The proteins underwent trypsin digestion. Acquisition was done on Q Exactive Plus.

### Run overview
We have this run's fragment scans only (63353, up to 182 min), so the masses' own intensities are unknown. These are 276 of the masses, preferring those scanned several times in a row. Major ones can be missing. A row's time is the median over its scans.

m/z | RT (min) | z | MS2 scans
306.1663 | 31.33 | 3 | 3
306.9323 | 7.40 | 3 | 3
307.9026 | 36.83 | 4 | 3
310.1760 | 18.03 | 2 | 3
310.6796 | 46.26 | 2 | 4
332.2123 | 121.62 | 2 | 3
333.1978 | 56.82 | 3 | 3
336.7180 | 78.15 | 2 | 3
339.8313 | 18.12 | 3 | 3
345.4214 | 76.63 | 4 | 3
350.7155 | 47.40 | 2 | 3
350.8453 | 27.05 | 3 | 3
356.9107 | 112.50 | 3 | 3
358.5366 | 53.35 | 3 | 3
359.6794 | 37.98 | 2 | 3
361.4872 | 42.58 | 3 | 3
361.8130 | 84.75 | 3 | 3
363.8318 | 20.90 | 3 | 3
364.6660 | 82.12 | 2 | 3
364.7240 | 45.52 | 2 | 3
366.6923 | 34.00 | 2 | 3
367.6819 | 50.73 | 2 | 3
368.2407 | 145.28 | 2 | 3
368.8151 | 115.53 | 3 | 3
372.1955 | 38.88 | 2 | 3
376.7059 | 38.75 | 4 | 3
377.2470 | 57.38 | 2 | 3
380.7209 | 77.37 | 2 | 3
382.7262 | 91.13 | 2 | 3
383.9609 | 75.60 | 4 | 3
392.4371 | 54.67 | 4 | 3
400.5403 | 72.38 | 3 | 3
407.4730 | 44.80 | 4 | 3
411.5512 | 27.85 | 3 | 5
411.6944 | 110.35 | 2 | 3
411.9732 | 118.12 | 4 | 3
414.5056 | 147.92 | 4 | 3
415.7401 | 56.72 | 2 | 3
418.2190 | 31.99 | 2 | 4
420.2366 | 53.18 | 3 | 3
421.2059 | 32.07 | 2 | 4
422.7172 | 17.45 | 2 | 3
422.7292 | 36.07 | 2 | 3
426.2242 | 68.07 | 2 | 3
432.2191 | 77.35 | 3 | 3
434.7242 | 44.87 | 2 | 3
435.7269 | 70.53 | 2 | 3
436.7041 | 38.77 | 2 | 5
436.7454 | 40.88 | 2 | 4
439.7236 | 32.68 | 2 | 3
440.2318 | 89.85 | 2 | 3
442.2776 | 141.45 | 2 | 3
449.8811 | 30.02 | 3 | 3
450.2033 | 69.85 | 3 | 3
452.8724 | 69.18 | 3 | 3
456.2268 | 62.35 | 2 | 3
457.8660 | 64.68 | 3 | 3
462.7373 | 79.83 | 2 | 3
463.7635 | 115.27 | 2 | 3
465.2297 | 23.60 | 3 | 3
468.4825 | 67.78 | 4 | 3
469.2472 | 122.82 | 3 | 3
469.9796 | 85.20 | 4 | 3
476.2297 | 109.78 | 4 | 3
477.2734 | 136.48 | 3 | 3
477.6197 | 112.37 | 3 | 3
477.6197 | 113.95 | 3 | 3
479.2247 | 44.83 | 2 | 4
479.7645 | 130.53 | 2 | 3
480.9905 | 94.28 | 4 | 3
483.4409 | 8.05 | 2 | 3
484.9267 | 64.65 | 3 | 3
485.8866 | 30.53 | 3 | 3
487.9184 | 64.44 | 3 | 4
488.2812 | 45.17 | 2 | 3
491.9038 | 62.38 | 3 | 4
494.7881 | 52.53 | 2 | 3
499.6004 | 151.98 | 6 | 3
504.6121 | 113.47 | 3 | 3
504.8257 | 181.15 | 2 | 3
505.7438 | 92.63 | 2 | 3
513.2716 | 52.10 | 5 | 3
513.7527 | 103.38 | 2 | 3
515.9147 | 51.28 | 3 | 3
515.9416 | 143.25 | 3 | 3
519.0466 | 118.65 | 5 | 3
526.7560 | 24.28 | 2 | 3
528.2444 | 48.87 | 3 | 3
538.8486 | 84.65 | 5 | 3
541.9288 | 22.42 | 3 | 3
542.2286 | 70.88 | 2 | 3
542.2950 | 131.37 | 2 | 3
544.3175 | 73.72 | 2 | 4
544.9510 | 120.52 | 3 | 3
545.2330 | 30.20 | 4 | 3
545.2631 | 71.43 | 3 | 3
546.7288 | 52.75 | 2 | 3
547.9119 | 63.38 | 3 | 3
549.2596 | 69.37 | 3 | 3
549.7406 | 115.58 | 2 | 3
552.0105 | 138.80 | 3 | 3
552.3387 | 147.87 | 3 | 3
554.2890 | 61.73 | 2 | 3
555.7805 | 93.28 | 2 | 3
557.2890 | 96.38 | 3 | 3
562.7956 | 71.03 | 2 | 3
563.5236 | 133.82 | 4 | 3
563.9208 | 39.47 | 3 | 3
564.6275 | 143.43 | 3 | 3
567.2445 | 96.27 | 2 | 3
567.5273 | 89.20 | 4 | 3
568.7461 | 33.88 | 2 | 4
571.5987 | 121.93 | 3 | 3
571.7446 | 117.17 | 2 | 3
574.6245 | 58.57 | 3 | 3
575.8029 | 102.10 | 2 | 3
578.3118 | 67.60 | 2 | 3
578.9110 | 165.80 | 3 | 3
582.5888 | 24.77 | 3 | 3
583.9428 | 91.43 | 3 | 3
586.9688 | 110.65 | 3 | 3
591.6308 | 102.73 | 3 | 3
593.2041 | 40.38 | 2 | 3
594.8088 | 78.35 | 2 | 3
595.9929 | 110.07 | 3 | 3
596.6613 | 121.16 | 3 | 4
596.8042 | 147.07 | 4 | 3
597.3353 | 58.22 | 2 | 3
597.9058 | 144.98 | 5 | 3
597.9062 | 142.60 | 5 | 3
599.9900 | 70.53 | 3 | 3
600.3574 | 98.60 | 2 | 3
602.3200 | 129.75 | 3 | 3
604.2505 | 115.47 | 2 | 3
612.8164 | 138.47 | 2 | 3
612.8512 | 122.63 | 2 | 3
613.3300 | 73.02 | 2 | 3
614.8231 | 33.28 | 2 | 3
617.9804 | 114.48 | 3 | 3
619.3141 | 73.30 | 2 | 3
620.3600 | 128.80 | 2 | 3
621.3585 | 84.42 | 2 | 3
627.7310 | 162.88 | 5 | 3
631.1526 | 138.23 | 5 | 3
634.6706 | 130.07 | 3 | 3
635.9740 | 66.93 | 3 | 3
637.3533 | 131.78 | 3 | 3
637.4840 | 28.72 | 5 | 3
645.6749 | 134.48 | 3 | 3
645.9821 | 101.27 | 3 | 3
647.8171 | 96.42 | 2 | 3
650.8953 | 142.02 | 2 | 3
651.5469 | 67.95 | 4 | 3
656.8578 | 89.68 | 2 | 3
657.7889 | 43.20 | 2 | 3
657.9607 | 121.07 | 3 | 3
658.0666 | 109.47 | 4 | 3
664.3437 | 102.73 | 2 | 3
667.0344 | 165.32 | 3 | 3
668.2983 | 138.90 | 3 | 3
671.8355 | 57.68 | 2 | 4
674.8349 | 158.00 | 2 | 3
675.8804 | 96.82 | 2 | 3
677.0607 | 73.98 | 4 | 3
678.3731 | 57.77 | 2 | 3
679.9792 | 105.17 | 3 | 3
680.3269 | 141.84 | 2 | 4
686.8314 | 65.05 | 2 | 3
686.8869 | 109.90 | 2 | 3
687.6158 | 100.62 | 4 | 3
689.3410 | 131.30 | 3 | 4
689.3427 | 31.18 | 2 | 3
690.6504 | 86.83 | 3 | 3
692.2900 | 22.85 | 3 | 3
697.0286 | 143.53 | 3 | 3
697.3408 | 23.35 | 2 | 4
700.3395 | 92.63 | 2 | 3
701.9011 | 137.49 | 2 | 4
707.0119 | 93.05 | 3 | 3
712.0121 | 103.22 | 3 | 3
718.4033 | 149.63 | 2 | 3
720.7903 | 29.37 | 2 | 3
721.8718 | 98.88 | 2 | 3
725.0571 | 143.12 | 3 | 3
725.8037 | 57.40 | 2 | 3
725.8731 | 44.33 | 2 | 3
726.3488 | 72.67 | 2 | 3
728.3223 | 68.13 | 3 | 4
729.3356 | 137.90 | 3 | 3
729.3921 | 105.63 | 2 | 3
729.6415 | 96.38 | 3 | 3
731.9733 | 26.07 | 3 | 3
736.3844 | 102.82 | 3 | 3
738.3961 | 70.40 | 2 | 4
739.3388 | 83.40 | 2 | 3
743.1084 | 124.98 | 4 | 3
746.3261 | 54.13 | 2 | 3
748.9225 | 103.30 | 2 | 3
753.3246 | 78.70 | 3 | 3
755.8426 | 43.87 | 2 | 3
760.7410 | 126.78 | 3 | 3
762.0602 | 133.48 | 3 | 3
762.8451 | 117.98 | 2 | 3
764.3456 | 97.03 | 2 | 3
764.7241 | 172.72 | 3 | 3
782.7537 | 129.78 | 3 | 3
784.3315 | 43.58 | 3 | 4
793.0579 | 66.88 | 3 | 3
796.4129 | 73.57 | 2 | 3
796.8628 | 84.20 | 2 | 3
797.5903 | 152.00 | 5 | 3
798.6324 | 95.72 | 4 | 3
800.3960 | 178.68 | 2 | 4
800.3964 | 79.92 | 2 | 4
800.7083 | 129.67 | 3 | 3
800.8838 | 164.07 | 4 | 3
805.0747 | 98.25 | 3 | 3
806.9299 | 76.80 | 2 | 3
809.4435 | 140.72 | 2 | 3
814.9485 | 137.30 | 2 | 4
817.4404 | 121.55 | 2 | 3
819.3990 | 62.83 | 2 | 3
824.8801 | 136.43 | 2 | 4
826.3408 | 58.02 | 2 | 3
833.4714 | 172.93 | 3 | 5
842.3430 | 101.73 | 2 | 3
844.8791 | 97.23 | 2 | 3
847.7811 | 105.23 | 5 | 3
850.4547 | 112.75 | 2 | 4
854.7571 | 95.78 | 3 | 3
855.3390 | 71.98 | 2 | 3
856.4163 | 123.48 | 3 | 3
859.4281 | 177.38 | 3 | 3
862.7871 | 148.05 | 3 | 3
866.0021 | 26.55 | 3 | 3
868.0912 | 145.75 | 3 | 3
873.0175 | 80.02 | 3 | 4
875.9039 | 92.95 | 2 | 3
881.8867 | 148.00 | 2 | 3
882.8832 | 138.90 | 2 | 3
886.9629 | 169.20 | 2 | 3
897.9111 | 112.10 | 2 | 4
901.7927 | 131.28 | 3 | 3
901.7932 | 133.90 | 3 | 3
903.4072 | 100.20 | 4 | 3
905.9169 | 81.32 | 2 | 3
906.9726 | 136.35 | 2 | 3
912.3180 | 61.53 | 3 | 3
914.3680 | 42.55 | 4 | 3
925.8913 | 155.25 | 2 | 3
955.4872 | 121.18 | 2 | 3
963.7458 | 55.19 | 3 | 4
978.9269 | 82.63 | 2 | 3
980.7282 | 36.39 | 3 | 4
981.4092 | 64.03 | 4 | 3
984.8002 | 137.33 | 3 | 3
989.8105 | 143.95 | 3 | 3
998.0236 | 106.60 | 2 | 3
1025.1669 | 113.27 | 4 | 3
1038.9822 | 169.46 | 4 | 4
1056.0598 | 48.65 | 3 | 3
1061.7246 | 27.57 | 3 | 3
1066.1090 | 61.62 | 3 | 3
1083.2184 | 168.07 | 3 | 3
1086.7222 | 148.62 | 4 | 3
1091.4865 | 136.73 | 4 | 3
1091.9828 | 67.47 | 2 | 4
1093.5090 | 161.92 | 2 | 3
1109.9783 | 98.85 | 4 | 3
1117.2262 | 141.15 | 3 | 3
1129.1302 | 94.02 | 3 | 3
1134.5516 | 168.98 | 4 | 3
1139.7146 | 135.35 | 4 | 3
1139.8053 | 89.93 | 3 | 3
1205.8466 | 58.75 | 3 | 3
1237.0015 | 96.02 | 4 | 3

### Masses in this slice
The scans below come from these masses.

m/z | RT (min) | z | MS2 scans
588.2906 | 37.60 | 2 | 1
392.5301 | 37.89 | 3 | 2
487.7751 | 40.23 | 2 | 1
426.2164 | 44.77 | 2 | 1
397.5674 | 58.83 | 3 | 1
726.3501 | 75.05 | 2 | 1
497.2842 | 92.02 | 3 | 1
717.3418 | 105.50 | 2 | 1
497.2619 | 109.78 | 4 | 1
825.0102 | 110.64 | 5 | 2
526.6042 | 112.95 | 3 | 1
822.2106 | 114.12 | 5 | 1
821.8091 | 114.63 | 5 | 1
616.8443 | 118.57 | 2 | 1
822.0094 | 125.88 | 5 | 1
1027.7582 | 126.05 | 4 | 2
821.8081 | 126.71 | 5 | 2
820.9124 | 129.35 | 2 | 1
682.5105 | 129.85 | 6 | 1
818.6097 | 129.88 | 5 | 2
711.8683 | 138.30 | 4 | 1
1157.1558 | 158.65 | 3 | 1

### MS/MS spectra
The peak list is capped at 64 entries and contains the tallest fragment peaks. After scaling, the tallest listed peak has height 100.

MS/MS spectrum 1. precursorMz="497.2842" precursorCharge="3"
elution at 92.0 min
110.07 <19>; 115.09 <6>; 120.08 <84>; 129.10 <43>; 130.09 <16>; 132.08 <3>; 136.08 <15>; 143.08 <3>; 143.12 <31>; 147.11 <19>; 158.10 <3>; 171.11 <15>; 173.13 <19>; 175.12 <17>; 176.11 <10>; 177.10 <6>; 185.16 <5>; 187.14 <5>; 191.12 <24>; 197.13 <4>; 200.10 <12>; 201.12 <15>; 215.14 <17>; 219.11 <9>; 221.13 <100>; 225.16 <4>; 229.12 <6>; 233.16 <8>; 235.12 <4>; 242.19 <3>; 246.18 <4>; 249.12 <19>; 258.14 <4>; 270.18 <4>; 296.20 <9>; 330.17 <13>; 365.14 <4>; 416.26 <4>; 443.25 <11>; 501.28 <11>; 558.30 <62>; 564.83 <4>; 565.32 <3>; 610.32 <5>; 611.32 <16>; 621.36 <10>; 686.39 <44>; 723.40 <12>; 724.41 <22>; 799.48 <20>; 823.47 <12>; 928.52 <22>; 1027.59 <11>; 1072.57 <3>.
Putative peptide: TFITVEIKGPTQR
Probability correct: 99%
Labelled peaks: {"a2": 221.13, "imm F": 120.08, "y5": 558.30, "y6": 686.39, "y8": 928.52, "y7": 799.48, "b2": 249.12, "int. TV-CO": 173.13, "int. IT": 215.14, "y1": 175.12, "int. TV": 201.12, "int. TVE": 330.17, "y4": 501.28, "y9": 1027.59, "int. ITVE": 443.25, "y11^2": 621.36, "int. VE": 229.12, "int. IT-CO": 187.14, "int. IT-H2O": 197.13, "y10^2": 564.83}

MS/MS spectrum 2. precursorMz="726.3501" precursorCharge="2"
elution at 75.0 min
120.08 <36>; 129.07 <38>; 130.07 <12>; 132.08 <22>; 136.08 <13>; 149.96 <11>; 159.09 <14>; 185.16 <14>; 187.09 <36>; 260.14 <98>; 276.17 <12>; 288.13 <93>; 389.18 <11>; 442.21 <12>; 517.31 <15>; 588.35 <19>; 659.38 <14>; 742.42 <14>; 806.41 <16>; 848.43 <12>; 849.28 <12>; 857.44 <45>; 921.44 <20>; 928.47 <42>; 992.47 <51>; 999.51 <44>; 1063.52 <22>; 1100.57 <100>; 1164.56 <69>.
Putative peptide: TWTAADM(+15.99)AAQITR
Probability correct: 99%
Labelled peaks: {"y11-CH4SO": 1100.57, "a2": 260.14, "b2": 288.13, "y11": 1164.56, "y9": 992.47, "y8-CH4SO": 857.44, "y10-CH4SO": 999.51, "y10": 1063.52, "y8": 921.44, "y5": 588.35, "y7": 806.41, "y4": 517.31, "imm W": 159.09, "y6": 659.38, "y7-CH4SO": 742.42, "b4-H2O": 442.21, "y2": 276.17, "b3": 389.18}

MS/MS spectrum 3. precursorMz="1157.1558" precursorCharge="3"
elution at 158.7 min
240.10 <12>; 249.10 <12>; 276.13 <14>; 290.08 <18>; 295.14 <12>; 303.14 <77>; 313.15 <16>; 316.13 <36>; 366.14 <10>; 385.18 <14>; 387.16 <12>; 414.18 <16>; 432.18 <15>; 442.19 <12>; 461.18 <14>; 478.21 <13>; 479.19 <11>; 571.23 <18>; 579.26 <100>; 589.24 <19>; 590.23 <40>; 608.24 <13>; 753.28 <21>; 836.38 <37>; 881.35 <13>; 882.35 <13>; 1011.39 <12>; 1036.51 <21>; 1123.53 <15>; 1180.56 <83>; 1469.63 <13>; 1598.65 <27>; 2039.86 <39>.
Putative peptide: QYWEYEFQQQPSQEEC(+57.02)EGSSLSAVFEHF
Probability correct: 90%
Labelled peaks: {"y4": 579.26, "y11": 1180.56, "y2": 303.14, "b4-NH3": 590.23, "y18": 2039.86, "y7": 836.38, "int. WE": 316.13, "y9": 1036.51, "b5-NH3": 753.28, "b4-H2O": 589.24, "int. EC(+57.02)": 290.08, "int. PSQEE": 571.23, "y3-H2O": 414.18, "int. QPS": 313.15, "y10": 1123.53, "y3": 432.18, "int. FQ": 276.13, "b3-NH3": 461.18, "int. QQQ": 385.18, "y13": 1469.63, "b6-H2O M+1": 882.35, "b3": 478.21, "b6-H2O": 881.35, "int. QPS-H2O": 295.14, "int. PSQE": 442.19, "int. YWE": 479.19}

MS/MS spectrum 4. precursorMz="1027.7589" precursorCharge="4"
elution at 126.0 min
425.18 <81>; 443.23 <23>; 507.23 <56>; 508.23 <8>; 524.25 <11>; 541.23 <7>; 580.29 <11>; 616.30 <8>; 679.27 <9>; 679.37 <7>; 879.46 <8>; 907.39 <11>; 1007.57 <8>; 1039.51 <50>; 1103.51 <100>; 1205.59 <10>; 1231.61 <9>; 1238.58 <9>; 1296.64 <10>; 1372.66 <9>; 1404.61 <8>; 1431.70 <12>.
Putative peptide: YNFVTPLTHMVVTKPEGQEQFQVAEKPVEVGDGM(+15.99)QR as its M+3 isotope
Probability correct: 35%
Next best: YNFVTPLTHMVVTKPEGQ(+0.98)EQFQVAEKPVEVGDGM(+15.99)QR as its M+2 isotope, probability 10%; YNFVTPLTHMVVTKPEGQEQ(+0.98)FQVAEKPVEVGDGM(+15.99)QR as its M+2 isotope, probability 10%; YNFVTPLTHMVVTKPEGQEQFQ(+0.98)VAEKPVEVGDGM(+15.99)QR as its M+2 isotope, probability 5%; anything else, probability 40%
Labelled peaks under the best match: {"y10": 1103.51, "b3": 425.18, "y4": 507.23, "y4-CH4SO": 443.23, "y13": 1431.70, "int. PLTHM": 580.29, "b4": 524.25, "y8": 907.39, "y12-CH4SO": 1296.64, "y6": 679.27, "y11": 1231.61, "y11^2": 616.30, "int. PEGQE": 541.23}

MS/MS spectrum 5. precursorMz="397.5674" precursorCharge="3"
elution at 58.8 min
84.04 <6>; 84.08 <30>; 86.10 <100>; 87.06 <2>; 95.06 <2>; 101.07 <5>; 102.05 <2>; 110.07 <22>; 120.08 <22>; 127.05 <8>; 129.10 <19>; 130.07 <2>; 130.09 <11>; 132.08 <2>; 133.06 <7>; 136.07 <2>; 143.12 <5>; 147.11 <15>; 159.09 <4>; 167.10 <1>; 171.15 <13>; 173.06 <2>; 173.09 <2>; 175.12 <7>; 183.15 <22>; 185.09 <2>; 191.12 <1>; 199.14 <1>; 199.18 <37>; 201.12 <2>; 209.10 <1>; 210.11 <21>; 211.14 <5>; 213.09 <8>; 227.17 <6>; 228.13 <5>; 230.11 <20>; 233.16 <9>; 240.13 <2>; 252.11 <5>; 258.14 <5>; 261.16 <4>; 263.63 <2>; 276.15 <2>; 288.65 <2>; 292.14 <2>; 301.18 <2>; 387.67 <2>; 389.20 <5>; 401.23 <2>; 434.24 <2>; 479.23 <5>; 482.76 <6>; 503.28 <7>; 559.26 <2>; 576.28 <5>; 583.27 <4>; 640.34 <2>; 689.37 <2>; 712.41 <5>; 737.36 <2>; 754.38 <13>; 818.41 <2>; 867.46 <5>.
Putative peptide: LLPINHNIEK
Probability correct: 99%
Labelled peaks: {"imm L/I": 86.10, "a2": 199.18, "imm K-NH3": 84.08, "int. LP-CO": 183.15, "imm H": 110.07, "y1-H2O": 129.10, "y1": 147.11, "y6": 754.38, "y1-NH3": 130.09, "y4": 503.28, "b2": 227.17, "imm E-H2O": 84.04, "y8^2": 482.76, "int. LP": 211.14, "int. NH": 252.11, "int. PINHN": 576.28, "int. IN": 228.13, "y2-H2O": 258.14, "y7": 867.46, "int. INHN": 479.23, "y2": 276.15, "imm E": 102.05, "int. PINHNI": 689.37, "y6-NH3": 737.36, "y5": 640.34, "imm N": 87.06, "y2-NH3^2": 130.07}

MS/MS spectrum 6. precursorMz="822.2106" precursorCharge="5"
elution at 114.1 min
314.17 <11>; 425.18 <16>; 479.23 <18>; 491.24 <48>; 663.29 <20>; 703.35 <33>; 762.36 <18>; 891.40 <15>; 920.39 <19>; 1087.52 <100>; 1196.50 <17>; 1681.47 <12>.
Putative peptide: YNFVTPLTHM(+15.99)VVTKPEGQEQFQVAEKPVEVGDGMQR as its M+2 isotope
Probability correct: 50%
Next best: YNFVTPLTH(+15.99)MVVTKPEGQEQFQVAEKPVEVGDGMQR as its M+2 isotope, probability 5%; anything else, probability 45%
Labelled peaks under the best match: {"y10": 1087.52, "y4": 491.24, "y6": 663.29, "y7": 762.36, "b3": 425.18, "y8": 891.40}

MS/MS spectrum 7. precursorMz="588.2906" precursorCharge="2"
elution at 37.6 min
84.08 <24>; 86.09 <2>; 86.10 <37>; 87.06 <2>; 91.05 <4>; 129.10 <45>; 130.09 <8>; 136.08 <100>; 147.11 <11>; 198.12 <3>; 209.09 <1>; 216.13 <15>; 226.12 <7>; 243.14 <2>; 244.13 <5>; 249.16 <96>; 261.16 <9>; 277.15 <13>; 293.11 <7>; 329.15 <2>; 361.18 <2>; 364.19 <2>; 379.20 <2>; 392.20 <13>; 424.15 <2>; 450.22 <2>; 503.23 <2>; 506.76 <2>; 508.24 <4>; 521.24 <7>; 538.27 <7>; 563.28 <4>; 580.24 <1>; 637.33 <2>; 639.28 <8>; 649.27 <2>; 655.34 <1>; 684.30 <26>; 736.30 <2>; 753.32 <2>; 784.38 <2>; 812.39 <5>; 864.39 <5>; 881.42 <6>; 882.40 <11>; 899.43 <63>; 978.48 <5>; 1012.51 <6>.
Putative peptide: YISKYEMNK
Probability correct: 99%
Labelled peaks: {"imm Y": 136.08, "a2": 249.16, "y7": 899.43, "y1-H2O": 129.10, "imm L/I": 86.10, "y5": 684.30, "imm K-NH3": 84.08, "int. SK": 216.13, "b2": 277.15, "y3": 392.20, "y1": 147.11, "y7-NH3": 882.40, "y2": 261.16, "y1-NH3": 130.09, "int. YE": 293.11, "y4": 521.24, "y8": 1012.51, "y7-H2O": 881.42, "y6": 812.39, "y2-NH3": 244.13, "int. SKYE": 508.24, "int. SK-H2O": 198.12, "y7^2": 450.22, "int. SKY": 379.20, "b5-H2O": 637.33, "int. YEM": 424.15, "y8^2": 506.76, "b6": 784.38, "y2-H2O": 243.14, "b3": 364.19, "int. SKY-H2O": 361.18, "y4-H2O": 503.23, "imm N": 87.06, "b5": 655.34}

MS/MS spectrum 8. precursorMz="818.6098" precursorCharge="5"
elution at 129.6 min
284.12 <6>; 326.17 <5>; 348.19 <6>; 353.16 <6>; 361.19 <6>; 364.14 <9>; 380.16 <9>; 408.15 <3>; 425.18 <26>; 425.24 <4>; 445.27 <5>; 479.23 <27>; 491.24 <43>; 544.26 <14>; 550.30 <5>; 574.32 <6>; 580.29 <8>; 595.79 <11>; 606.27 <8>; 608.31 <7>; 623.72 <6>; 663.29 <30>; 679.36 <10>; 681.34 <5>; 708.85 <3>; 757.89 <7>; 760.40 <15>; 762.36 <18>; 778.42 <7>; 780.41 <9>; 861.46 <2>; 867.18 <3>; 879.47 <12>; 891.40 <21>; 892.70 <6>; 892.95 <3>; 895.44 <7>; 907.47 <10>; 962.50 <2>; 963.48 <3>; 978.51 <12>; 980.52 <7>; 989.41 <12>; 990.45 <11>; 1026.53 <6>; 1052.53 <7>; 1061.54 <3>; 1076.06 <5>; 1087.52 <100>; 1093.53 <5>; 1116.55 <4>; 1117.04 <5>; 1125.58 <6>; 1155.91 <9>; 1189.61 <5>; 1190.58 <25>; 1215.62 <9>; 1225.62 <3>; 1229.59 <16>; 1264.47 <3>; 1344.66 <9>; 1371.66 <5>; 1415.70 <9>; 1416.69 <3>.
Putative peptide: YNFVTPLTHMVVTKPEGQEQFQVAEKPVEVGDGMQR
Probability correct: 90%
Labelled peaks: {"y10": 1087.52, "y4": 491.24, "y6": 663.29, "b3": 425.18, "y8": 891.40, "y7": 762.36, "y22^2": 1229.59, "y10^2": 544.26, "y9": 990.45, "int. PLTHMV": 679.36, "y12": 1344.66, "y13": 1415.70, "y11": 1215.62, "y5": 606.27, "y14^2": 757.89, "y11^2": 608.31, "y16^2": 895.44, "int. FVT": 348.19, "int. NFV": 361.19, "int. PEG": 284.12, "int. PVE": 326.17, "y20^2": 1116.55, "b3-NH3": 408.15, "y26^3": 962.50}

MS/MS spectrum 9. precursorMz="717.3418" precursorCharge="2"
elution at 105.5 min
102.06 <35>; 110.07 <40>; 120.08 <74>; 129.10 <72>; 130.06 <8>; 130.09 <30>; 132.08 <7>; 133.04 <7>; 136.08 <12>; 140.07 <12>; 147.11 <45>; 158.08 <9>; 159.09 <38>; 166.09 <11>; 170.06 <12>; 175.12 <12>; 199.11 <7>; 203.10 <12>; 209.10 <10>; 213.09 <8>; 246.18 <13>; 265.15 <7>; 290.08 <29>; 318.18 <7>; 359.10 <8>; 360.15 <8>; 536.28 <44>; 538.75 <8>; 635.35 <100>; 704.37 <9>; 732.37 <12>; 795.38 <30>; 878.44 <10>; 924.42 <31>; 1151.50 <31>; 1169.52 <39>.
Putative peptide: HAIDVVC(+57.02)ESTGVF
Probability correct: 99%
Labelled peaks: {"b6": 635.35, "imm F": 120.08, "b5": 536.28, "imm H": 110.07, "b11": 1169.52, "imm E": 102.06, "b8": 924.42, "b11-H2O": 1151.50, "b7": 795.38, "int. C(+57.02)E": 290.08, "y1": 166.09, "b2": 209.10, "b6^2": 318.18, "y2": 265.15, "imm C(cam)": 133.04}

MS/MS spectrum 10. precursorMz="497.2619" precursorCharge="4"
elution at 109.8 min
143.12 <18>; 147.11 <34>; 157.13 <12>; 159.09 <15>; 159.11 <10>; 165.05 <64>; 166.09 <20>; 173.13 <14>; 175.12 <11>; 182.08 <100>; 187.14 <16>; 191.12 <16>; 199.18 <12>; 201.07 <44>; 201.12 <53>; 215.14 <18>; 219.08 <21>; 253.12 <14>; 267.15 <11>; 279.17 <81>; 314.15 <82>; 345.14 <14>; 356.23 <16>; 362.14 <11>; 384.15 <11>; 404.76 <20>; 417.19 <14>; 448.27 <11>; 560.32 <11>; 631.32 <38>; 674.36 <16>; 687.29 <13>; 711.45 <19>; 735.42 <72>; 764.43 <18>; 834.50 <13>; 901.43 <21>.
Putative peptide: not identified

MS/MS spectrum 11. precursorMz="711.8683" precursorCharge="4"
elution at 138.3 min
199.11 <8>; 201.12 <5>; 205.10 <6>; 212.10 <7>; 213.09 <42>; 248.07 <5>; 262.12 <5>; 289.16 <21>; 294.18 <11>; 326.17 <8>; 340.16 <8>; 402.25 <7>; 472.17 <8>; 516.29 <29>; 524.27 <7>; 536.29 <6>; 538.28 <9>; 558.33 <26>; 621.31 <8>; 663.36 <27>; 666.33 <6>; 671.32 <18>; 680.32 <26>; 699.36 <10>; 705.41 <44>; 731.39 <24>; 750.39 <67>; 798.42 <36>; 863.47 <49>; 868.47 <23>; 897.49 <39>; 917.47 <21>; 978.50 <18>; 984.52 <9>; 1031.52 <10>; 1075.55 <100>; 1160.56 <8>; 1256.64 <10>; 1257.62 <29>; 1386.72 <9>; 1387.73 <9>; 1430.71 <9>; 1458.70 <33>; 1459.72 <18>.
Putative peptide: RLHEYVVSC(+57.02)SQVPTLPDISFNLGGR
Probability correct: 99%
Labelled peaks: {"y10": 1075.55, "y7": 750.39, "y8": 863.47, "int. PD": 213.09, "b7": 897.49, "b6": 798.42, "b12": 1458.70, "y5": 516.29, "y6": 663.36, "b11^2": 680.32, "y3": 289.16, "y9": 978.50, "b11-H2O^2": 671.32, "b5": 699.36, "y13 M+1": 1387.73, "b8": 984.52, "y10^2": 538.28, "y13": 1386.72, "int. LPD": 326.17, "int. PT": 199.11, "int. PTLPD": 524.27, "y4": 402.25, "b4": 536.29, "int. SC(+57.02)": 248.07, "int. FN": 262.12, "int. IS": 201.12}

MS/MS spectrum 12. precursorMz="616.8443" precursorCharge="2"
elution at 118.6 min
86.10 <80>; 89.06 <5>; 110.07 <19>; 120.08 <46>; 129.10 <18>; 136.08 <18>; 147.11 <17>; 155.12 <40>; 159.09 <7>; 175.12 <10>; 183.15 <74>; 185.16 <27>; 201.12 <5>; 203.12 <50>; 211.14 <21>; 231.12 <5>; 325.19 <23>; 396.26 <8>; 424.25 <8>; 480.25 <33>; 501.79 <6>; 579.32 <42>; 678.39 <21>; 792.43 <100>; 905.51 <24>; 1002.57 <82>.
Putative peptide: VMPINVVGFTR
Probability correct: 99%
Labelled peaks: {"y7": 792.43, "y9": 1002.57, "imm L/I": 86.10, "int. PI-CO": 183.15, "a2": 203.12, "imm F": 120.08, "y5": 579.32, "y4": 480.25, "y8": 905.51, "int. PIN": 325.19, "y6": 678.39, "int. PI": 211.14, "y1": 175.12, "int. PINV": 424.25, "y9^2": 501.79, "b2": 231.12}

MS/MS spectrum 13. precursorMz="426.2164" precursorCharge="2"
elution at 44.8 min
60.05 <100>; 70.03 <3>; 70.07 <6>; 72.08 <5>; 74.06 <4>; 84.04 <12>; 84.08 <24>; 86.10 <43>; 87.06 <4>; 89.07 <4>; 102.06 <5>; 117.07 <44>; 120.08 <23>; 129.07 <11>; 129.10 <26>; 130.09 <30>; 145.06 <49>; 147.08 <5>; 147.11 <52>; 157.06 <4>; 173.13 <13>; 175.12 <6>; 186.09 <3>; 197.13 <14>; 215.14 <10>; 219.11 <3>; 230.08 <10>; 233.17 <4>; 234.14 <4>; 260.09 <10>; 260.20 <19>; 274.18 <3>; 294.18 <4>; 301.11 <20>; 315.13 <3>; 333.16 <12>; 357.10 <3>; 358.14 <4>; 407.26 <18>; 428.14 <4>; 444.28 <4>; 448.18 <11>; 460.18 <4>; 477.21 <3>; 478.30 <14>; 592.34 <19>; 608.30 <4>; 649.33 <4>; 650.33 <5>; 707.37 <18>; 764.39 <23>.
Putative peptide: SGDNAFIK
Probability correct: 99%
Labelled peaks: {"a1": 60.05, "y1": 147.11, "b2": 145.06, "a2": 117.07, "imm L/I": 86.10, "y1-NH3": 130.09, "y1-H2O": 129.10, "imm K-NH3": 84.08, "imm F": 120.08, "y7": 764.39, "int. DNA": 301.11, "y2": 260.20, "y5": 592.34, "y6": 707.37, "y3": 407.26, "y4": 478.30, "int. NAF": 333.16, "int. DNAF": 448.18, "b3": 260.09, "int. DN": 230.08, "int. GDNA": 358.14, "imm N": 87.06, "b5-NH3": 428.14, "int. AF": 219.11, "int. NA": 186.09, "b4-NH3": 357.10}

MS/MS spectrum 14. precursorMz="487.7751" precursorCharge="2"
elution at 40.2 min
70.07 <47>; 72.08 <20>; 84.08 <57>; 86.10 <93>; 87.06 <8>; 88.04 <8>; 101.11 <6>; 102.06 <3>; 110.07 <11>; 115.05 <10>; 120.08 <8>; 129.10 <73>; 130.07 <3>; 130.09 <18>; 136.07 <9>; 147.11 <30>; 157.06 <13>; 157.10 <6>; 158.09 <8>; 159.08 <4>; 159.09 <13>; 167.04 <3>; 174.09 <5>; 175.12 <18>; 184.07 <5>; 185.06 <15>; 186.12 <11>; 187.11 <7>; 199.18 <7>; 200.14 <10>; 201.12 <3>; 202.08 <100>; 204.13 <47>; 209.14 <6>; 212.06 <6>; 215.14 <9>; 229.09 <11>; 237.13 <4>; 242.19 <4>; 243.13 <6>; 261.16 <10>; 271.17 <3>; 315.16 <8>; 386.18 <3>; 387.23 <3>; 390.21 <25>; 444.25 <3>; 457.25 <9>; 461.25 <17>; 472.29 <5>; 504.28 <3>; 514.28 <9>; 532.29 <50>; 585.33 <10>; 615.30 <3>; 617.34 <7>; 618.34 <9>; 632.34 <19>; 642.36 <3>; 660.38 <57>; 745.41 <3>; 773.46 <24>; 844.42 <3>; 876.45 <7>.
Putative peptide: SNIKAAWGK
Probability correct: 99%
Labelled peaks: {"b2": 202.08, "imm L/I": 86.10, "y1-H2O": 129.10, "imm K-NH3": 84.08, "y6": 660.38, "y5": 532.29, "y2": 204.13, "y1": 147.11, "y3": 390.21, "y7": 773.46, "y1-NH3": 130.09, "y4": 461.25, "b2-NH3": 185.06, "imm W": 159.09, "y2-H2O": 186.12, "int. KA": 200.14, "imm N": 87.06, "b3": 315.16, "y2-NH3": 187.11, "imm K": 101.11, "a2": 174.09, "b2-H2O": 184.07, "int. IK": 242.19, "y8^2": 444.25, "y7^2": 387.23, "int. KAA": 271.17}

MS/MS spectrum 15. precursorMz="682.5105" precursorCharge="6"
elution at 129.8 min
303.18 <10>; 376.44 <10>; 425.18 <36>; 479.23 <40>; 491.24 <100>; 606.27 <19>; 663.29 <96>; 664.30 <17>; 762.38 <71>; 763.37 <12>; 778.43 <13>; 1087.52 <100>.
Putative peptide: YNFVTPLTHMVVTKPEGQEQFQVAEKPVEVGDGMQR as its M+1 isotope
Probability correct: 60%
Next best: anything else, probability 40%
Labelled peaks: {"y4": 491.24, "y10": 1087.52, "y6": 663.29, "b3": 425.18, "y5": 606.27, "y2": 303.18}

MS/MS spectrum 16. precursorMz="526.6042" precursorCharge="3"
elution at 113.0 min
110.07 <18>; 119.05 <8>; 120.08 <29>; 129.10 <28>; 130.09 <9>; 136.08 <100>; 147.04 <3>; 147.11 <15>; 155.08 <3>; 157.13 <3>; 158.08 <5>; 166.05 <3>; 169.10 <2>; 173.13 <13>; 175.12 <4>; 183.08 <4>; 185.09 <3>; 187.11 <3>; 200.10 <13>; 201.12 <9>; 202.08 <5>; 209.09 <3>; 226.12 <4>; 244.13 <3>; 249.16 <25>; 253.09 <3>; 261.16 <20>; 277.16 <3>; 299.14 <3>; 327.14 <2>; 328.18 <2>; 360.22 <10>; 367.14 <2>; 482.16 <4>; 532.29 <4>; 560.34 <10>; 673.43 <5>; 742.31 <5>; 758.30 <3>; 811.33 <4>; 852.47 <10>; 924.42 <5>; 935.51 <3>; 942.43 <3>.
Putative peptide: YLDNHDFLSIVNK
Probability correct: 99%
Labelled peaks: {"imm Y": 136.08, "imm F": 120.08, "y1-H2O": 129.10, "a2": 249.16, "y2": 261.16, "imm H": 110.07, "y1": 147.11, "int. LS-CO": 173.13, "y5": 560.34, "y3": 360.22, "int. LS": 201.12, "y1-NH3": 130.09, "y6": 673.43, "int. DNHD": 482.16, "y2-NH3": 244.13, "b2": 277.16, "y8": 935.51, "b6": 758.30, "int. DNH": 367.14}

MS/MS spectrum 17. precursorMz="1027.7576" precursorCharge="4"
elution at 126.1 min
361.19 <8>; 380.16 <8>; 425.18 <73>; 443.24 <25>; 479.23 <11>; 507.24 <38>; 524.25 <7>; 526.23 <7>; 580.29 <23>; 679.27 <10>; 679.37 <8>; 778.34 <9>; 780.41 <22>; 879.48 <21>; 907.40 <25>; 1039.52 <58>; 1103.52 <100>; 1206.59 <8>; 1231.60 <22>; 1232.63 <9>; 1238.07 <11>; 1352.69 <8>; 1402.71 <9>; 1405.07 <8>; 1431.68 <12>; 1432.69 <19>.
Putative peptide: YNFVTPLTHMVVTKPEGQ(+0.98)EQFQVAEKPVEVGDGM(+15.99)QR as its M+2 isotope
Probability correct: 30%
Next best: YNFVTPLTHMVVTKPEGQEQ(+0.98)FQVAEKPVEVGDGM(+15.99)QR as its M+2 isotope, probability 30%; YNFVTPLTHMVVTKPEGQEQFQ(+0.98)VAEKPVEVGDGM(+15.99)QR as its M+2 isotope, probability 25%; anything else, probability 15%
Labelled peaks under the best match: {"y10": 1103.52, "b3": 425.18, "y10-CH4SO": 1039.52, "y4": 507.24, "y4-CH4SO": 443.24, "y8": 907.40, "int. PLTHM": 580.29, "y11": 1231.60, "y13 M+1": 1432.69, "y13": 1431.68, "y22^2": 1238.07, "y6": 679.27, "b12": 1402.71, "y7": 778.34, "int. NFV": 361.19, "b4": 524.25}

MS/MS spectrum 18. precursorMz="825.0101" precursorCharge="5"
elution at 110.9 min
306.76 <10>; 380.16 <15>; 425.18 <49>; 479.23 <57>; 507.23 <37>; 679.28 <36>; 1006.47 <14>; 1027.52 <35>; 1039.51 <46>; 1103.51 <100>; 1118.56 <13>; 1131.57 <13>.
Putative peptide: YNFVTPLTHM(+15.99)VVTKPEGQEQFQVAEKPVEVGDGM(+15.99)QR
Probability correct: 60%
Next best: anything else, probability 40%
Labelled peaks: {"y10": 1103.51, "b3": 425.18, "y10-CH4SO": 1039.51, "y4": 507.23, "y6": 679.28, "y9": 1006.47}

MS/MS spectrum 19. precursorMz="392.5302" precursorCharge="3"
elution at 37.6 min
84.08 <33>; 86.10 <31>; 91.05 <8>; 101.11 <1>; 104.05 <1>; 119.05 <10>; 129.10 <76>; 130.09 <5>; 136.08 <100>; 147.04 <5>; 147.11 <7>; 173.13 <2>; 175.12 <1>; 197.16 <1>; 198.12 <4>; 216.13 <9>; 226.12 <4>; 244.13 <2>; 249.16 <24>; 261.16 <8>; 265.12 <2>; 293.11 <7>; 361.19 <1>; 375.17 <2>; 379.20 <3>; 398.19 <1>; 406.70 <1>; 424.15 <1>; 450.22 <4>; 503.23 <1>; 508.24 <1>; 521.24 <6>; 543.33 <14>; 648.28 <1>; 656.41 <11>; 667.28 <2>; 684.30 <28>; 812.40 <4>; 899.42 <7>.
Same neutral mass as scan 7, at another charge and at about the same time. Recurring here: scan 7's y1, y2, y4, y5, y6, y7 and y7^2.
Putative peptide: YISKYEMNK
Probability correct: 99%
Labelled peaks: {"imm Y": 136.08, "y1-H2O": 129.10, "imm K-NH3": 84.08, "imm L/I": 86.10, "y5": 684.30, "a2": 249.16, "int. SK": 216.13, "y2": 261.16, "y7": 899.42, "int. YE": 293.11, "y1": 147.11, "y4": 521.24, "y1-NH3": 130.09, "int. SK-H2O": 198.12, "y6": 812.40, "y7^2": 450.22, "int. SKY": 379.20, "y5-NH3": 667.28, "y2-NH3": 244.13, "y3-NH3": 375.17, "int. YE-CO": 265.12, "y6^2": 406.70, "int. SKY-H2O": 361.19, "y6-NH3^2": 398.19, "y4-H2O": 503.23, "imm M": 104.05, "int. SKYE": 508.24, "imm K": 101.11, "int. YEM": 424.15}

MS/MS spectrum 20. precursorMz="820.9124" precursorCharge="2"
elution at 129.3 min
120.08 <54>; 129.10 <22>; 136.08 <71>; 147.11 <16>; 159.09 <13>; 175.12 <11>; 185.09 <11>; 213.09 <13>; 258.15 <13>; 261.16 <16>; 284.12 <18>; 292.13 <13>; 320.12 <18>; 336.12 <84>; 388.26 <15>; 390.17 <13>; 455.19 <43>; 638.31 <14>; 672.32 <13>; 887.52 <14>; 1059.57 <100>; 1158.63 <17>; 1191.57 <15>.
Putative peptide: YGDFVGDISEAVIQK
Probability correct: 90%
Labelled peaks: {"y10": 1059.57, "b3": 336.12, "imm Y": 136.08, "imm F": 120.08, "y1-H2O": 129.10, "int. GDF": 320.12, "y11": 1158.63, "y1": 147.11, "y3": 388.26, "y8": 887.52, "y2-NH3": 258.15}

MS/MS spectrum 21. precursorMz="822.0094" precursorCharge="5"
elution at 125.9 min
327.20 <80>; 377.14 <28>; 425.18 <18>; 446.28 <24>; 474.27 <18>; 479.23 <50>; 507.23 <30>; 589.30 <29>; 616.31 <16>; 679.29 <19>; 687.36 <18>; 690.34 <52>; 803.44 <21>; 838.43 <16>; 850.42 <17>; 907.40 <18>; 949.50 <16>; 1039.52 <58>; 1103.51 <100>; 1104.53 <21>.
Putative peptide: YNFVTPLTHMVVTKPEGQEQFQVAEKPVEVGDGM(+15.99)QR as its M+1 isotope
Probability correct: 60%
Next best: anything else, probability 40%
Labelled peaks: {"y10": 1103.51, "int. TKP": 327.20, "y10-CH4SO": 1039.52, "y4": 507.23, "y6": 679.29, "b3": 425.18, "y8": 907.40, "b17-NH3^2": 949.50, "y11^2": 616.31}

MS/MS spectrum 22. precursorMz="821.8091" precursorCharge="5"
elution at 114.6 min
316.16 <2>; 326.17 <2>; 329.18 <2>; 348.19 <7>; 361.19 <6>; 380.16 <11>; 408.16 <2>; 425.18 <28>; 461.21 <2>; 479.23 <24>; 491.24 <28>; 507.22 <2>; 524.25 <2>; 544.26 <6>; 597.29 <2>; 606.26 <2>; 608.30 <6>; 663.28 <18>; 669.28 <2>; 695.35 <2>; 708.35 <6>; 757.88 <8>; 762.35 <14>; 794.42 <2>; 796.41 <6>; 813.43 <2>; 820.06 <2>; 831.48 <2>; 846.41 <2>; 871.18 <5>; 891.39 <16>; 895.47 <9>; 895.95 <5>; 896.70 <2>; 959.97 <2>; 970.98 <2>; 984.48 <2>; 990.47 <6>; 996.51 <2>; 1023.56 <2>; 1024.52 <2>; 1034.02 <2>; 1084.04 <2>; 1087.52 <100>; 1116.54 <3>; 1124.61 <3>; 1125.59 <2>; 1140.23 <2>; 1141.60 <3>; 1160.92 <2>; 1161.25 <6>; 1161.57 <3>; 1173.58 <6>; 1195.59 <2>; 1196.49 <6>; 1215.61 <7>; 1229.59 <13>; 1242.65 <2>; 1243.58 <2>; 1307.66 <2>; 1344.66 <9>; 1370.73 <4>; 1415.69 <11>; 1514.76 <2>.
Relative to scan 8, the neutral mass is about 16.00 Da heavier. Recurring here: that scan's y10^2, y11, y11^2, y12, y13, y14^2, y20^2 and y22^2.
Putative peptide: YNFVTPLTHM(+15.99)VVTKPEGQEQFQVAEKPVEVGDGMQR
Probability correct: 90%
Labelled peaks: {"y10": 1087.52, "b3": 425.18, "y4": 491.24, "y6": 663.28, "y8": 891.39, "y7": 762.35, "y22^2": 1229.59, "y13": 1415.69, "y12": 1344.66, "y14^2": 757.88, "y11": 1215.61, "int. FVT": 348.19, "y11^2": 608.30, "y10^2": 544.26, "y31^3 M+1": 1161.25, "y13^2": 708.35, "int. NFV": 361.19, "y9": 990.47, "y20^2": 1116.54, "y14": 1514.76, "int. PVEVGD": 597.29, "y22^3": 820.06, "y5": 606.26, "y31^3": 1160.92, "b4": 524.25, "int. PVE": 326.17, "int. AEK": 329.18, "int. PEGQEQ": 669.28, "b3-NH3": 408.16, "int. PLTHM(+15.99)V": 695.35, "b4-NH3": 507.22}

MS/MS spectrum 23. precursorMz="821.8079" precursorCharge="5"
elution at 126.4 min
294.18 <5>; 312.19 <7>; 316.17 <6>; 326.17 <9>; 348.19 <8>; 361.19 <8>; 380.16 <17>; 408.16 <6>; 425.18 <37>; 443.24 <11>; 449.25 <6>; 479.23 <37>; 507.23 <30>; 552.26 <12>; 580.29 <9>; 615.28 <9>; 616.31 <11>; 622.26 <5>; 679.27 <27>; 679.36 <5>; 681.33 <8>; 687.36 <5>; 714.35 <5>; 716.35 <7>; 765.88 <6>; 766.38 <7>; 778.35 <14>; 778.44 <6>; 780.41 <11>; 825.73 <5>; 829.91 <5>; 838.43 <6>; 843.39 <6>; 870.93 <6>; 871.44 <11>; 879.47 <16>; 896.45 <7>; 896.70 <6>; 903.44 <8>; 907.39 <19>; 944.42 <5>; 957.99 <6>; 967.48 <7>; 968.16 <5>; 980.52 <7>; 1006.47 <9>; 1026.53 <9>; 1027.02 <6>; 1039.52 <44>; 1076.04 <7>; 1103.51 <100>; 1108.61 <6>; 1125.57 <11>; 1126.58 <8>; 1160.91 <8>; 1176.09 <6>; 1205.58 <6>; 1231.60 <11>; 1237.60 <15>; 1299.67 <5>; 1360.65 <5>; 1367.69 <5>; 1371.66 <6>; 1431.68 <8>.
Relative to scan 8, the neutral mass is about 15.99 Da heavier. Recurring here: that scan's b3. Moved by the same mass: scan 8's y4 to 507.23, y5 to 622.26, y6 to 679.27, y7 to 778.35, y8 to 907.39.
Putative peptide: YNFVTPLTHMVVTKPEGQEQFQVAEKPVEVGDGM(+15.99)QR
Probability correct: 99%
Labelled peaks: {"y10": 1103.51, "y10-CH4SO": 1039.52, "b3": 425.18, "y4": 507.23, "y6": 679.27, "y8": 907.39, "y22^2": 1237.60, "y7": 778.35, "y10^2": 552.26, "y11": 1231.60, "y4-CH4SO": 443.24, "y16-CH4SO^2": 871.44, "y11^2": 616.31, "y9": 1006.47, "int. PLTHM": 580.29, "y6-CH4SO": 615.28, "int. PVE": 326.17, "y13": 1431.68, "y31^3": 1160.91, "int. NFV": 361.19, "y16^2": 903.44, "int. FVT": 348.19, "y13^2": 716.35, "y17^2": 967.48, "int. TPL": 312.19, "y34^5": 766.38, "y8-CH4SO": 843.39, "y22-CH4SO^2": 1205.58, "y14^2": 765.88, "int. PLTH": 449.25, "b3-NH3": 408.16, "b17^2": 957.99, "y5": 622.26, "y7-CH4SO": 714.35, "y15^2": 829.91, "y13-CH4SO": 1367.69, "y12": 1360.65, "int. TPL-H2O": 294.18}

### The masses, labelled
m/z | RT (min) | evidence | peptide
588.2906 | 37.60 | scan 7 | YISKYEMNK
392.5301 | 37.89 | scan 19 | YISKYEMNK
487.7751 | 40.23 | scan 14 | SNIKAAWGK
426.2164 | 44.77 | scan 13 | SGDNAFIK
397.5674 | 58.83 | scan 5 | LLPINHNIEK
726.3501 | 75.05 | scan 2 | TWTAADM(+15.99)AAQITR
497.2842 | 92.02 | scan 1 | TFITVEIKGPTQR
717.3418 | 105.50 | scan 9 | HAIDVVC(+57.02)ESTGVF
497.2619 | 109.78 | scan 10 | unknown
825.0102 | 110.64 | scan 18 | YNFVTPLTHM(+15.99)VVTKPEGQEQFQVAEKPVEVGDGM(+15.99)QR (uncertain)
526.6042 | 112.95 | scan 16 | YLDNHDFLSIVNK
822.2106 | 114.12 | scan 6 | YNFVTPLTHM(+15.99)VVTKPEGQEQFQVAEKPVEVGDGMQR as its M+2 isotope (uncertain)
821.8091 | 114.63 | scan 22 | YNFVTPLTHM(+15.99)VVTKPEGQEQFQVAEKPVEVGDGMQR
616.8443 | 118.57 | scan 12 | VMPINVVGFTR
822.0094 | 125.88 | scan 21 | YNFVTPLTHMVVTKPEGQEQFQVAEKPVEVGDGM(+15.99)QR as its M+1 isotope (uncertain)
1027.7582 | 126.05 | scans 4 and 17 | YNFVTPLTHMVVTKPEGQEQFQVAEKPVEVGDGM(+15.99)QR as its M+3 isotope (only a guess)
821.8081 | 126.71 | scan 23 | YNFVTPLTHMVVTKPEGQEQFQVAEKPVEVGDGM(+15.99)QR
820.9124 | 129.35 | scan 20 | YGDFVGDISEAVIQK
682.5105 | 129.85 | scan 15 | YNFVTPLTHMVVTKPEGQEQFQVAEKPVEVGDGMQR as its M+1 isotope (uncertain)
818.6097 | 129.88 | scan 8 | YNFVTPLTHMVVTKPEGQEQFQVAEKPVEVGDGMQR
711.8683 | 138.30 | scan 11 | RLHEYVVSC(+57.02)SQVPTLPDISFNLGGR
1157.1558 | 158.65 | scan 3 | QYWEYEFQQQPSQEEC(+57.02)EGSSLSAVFEHF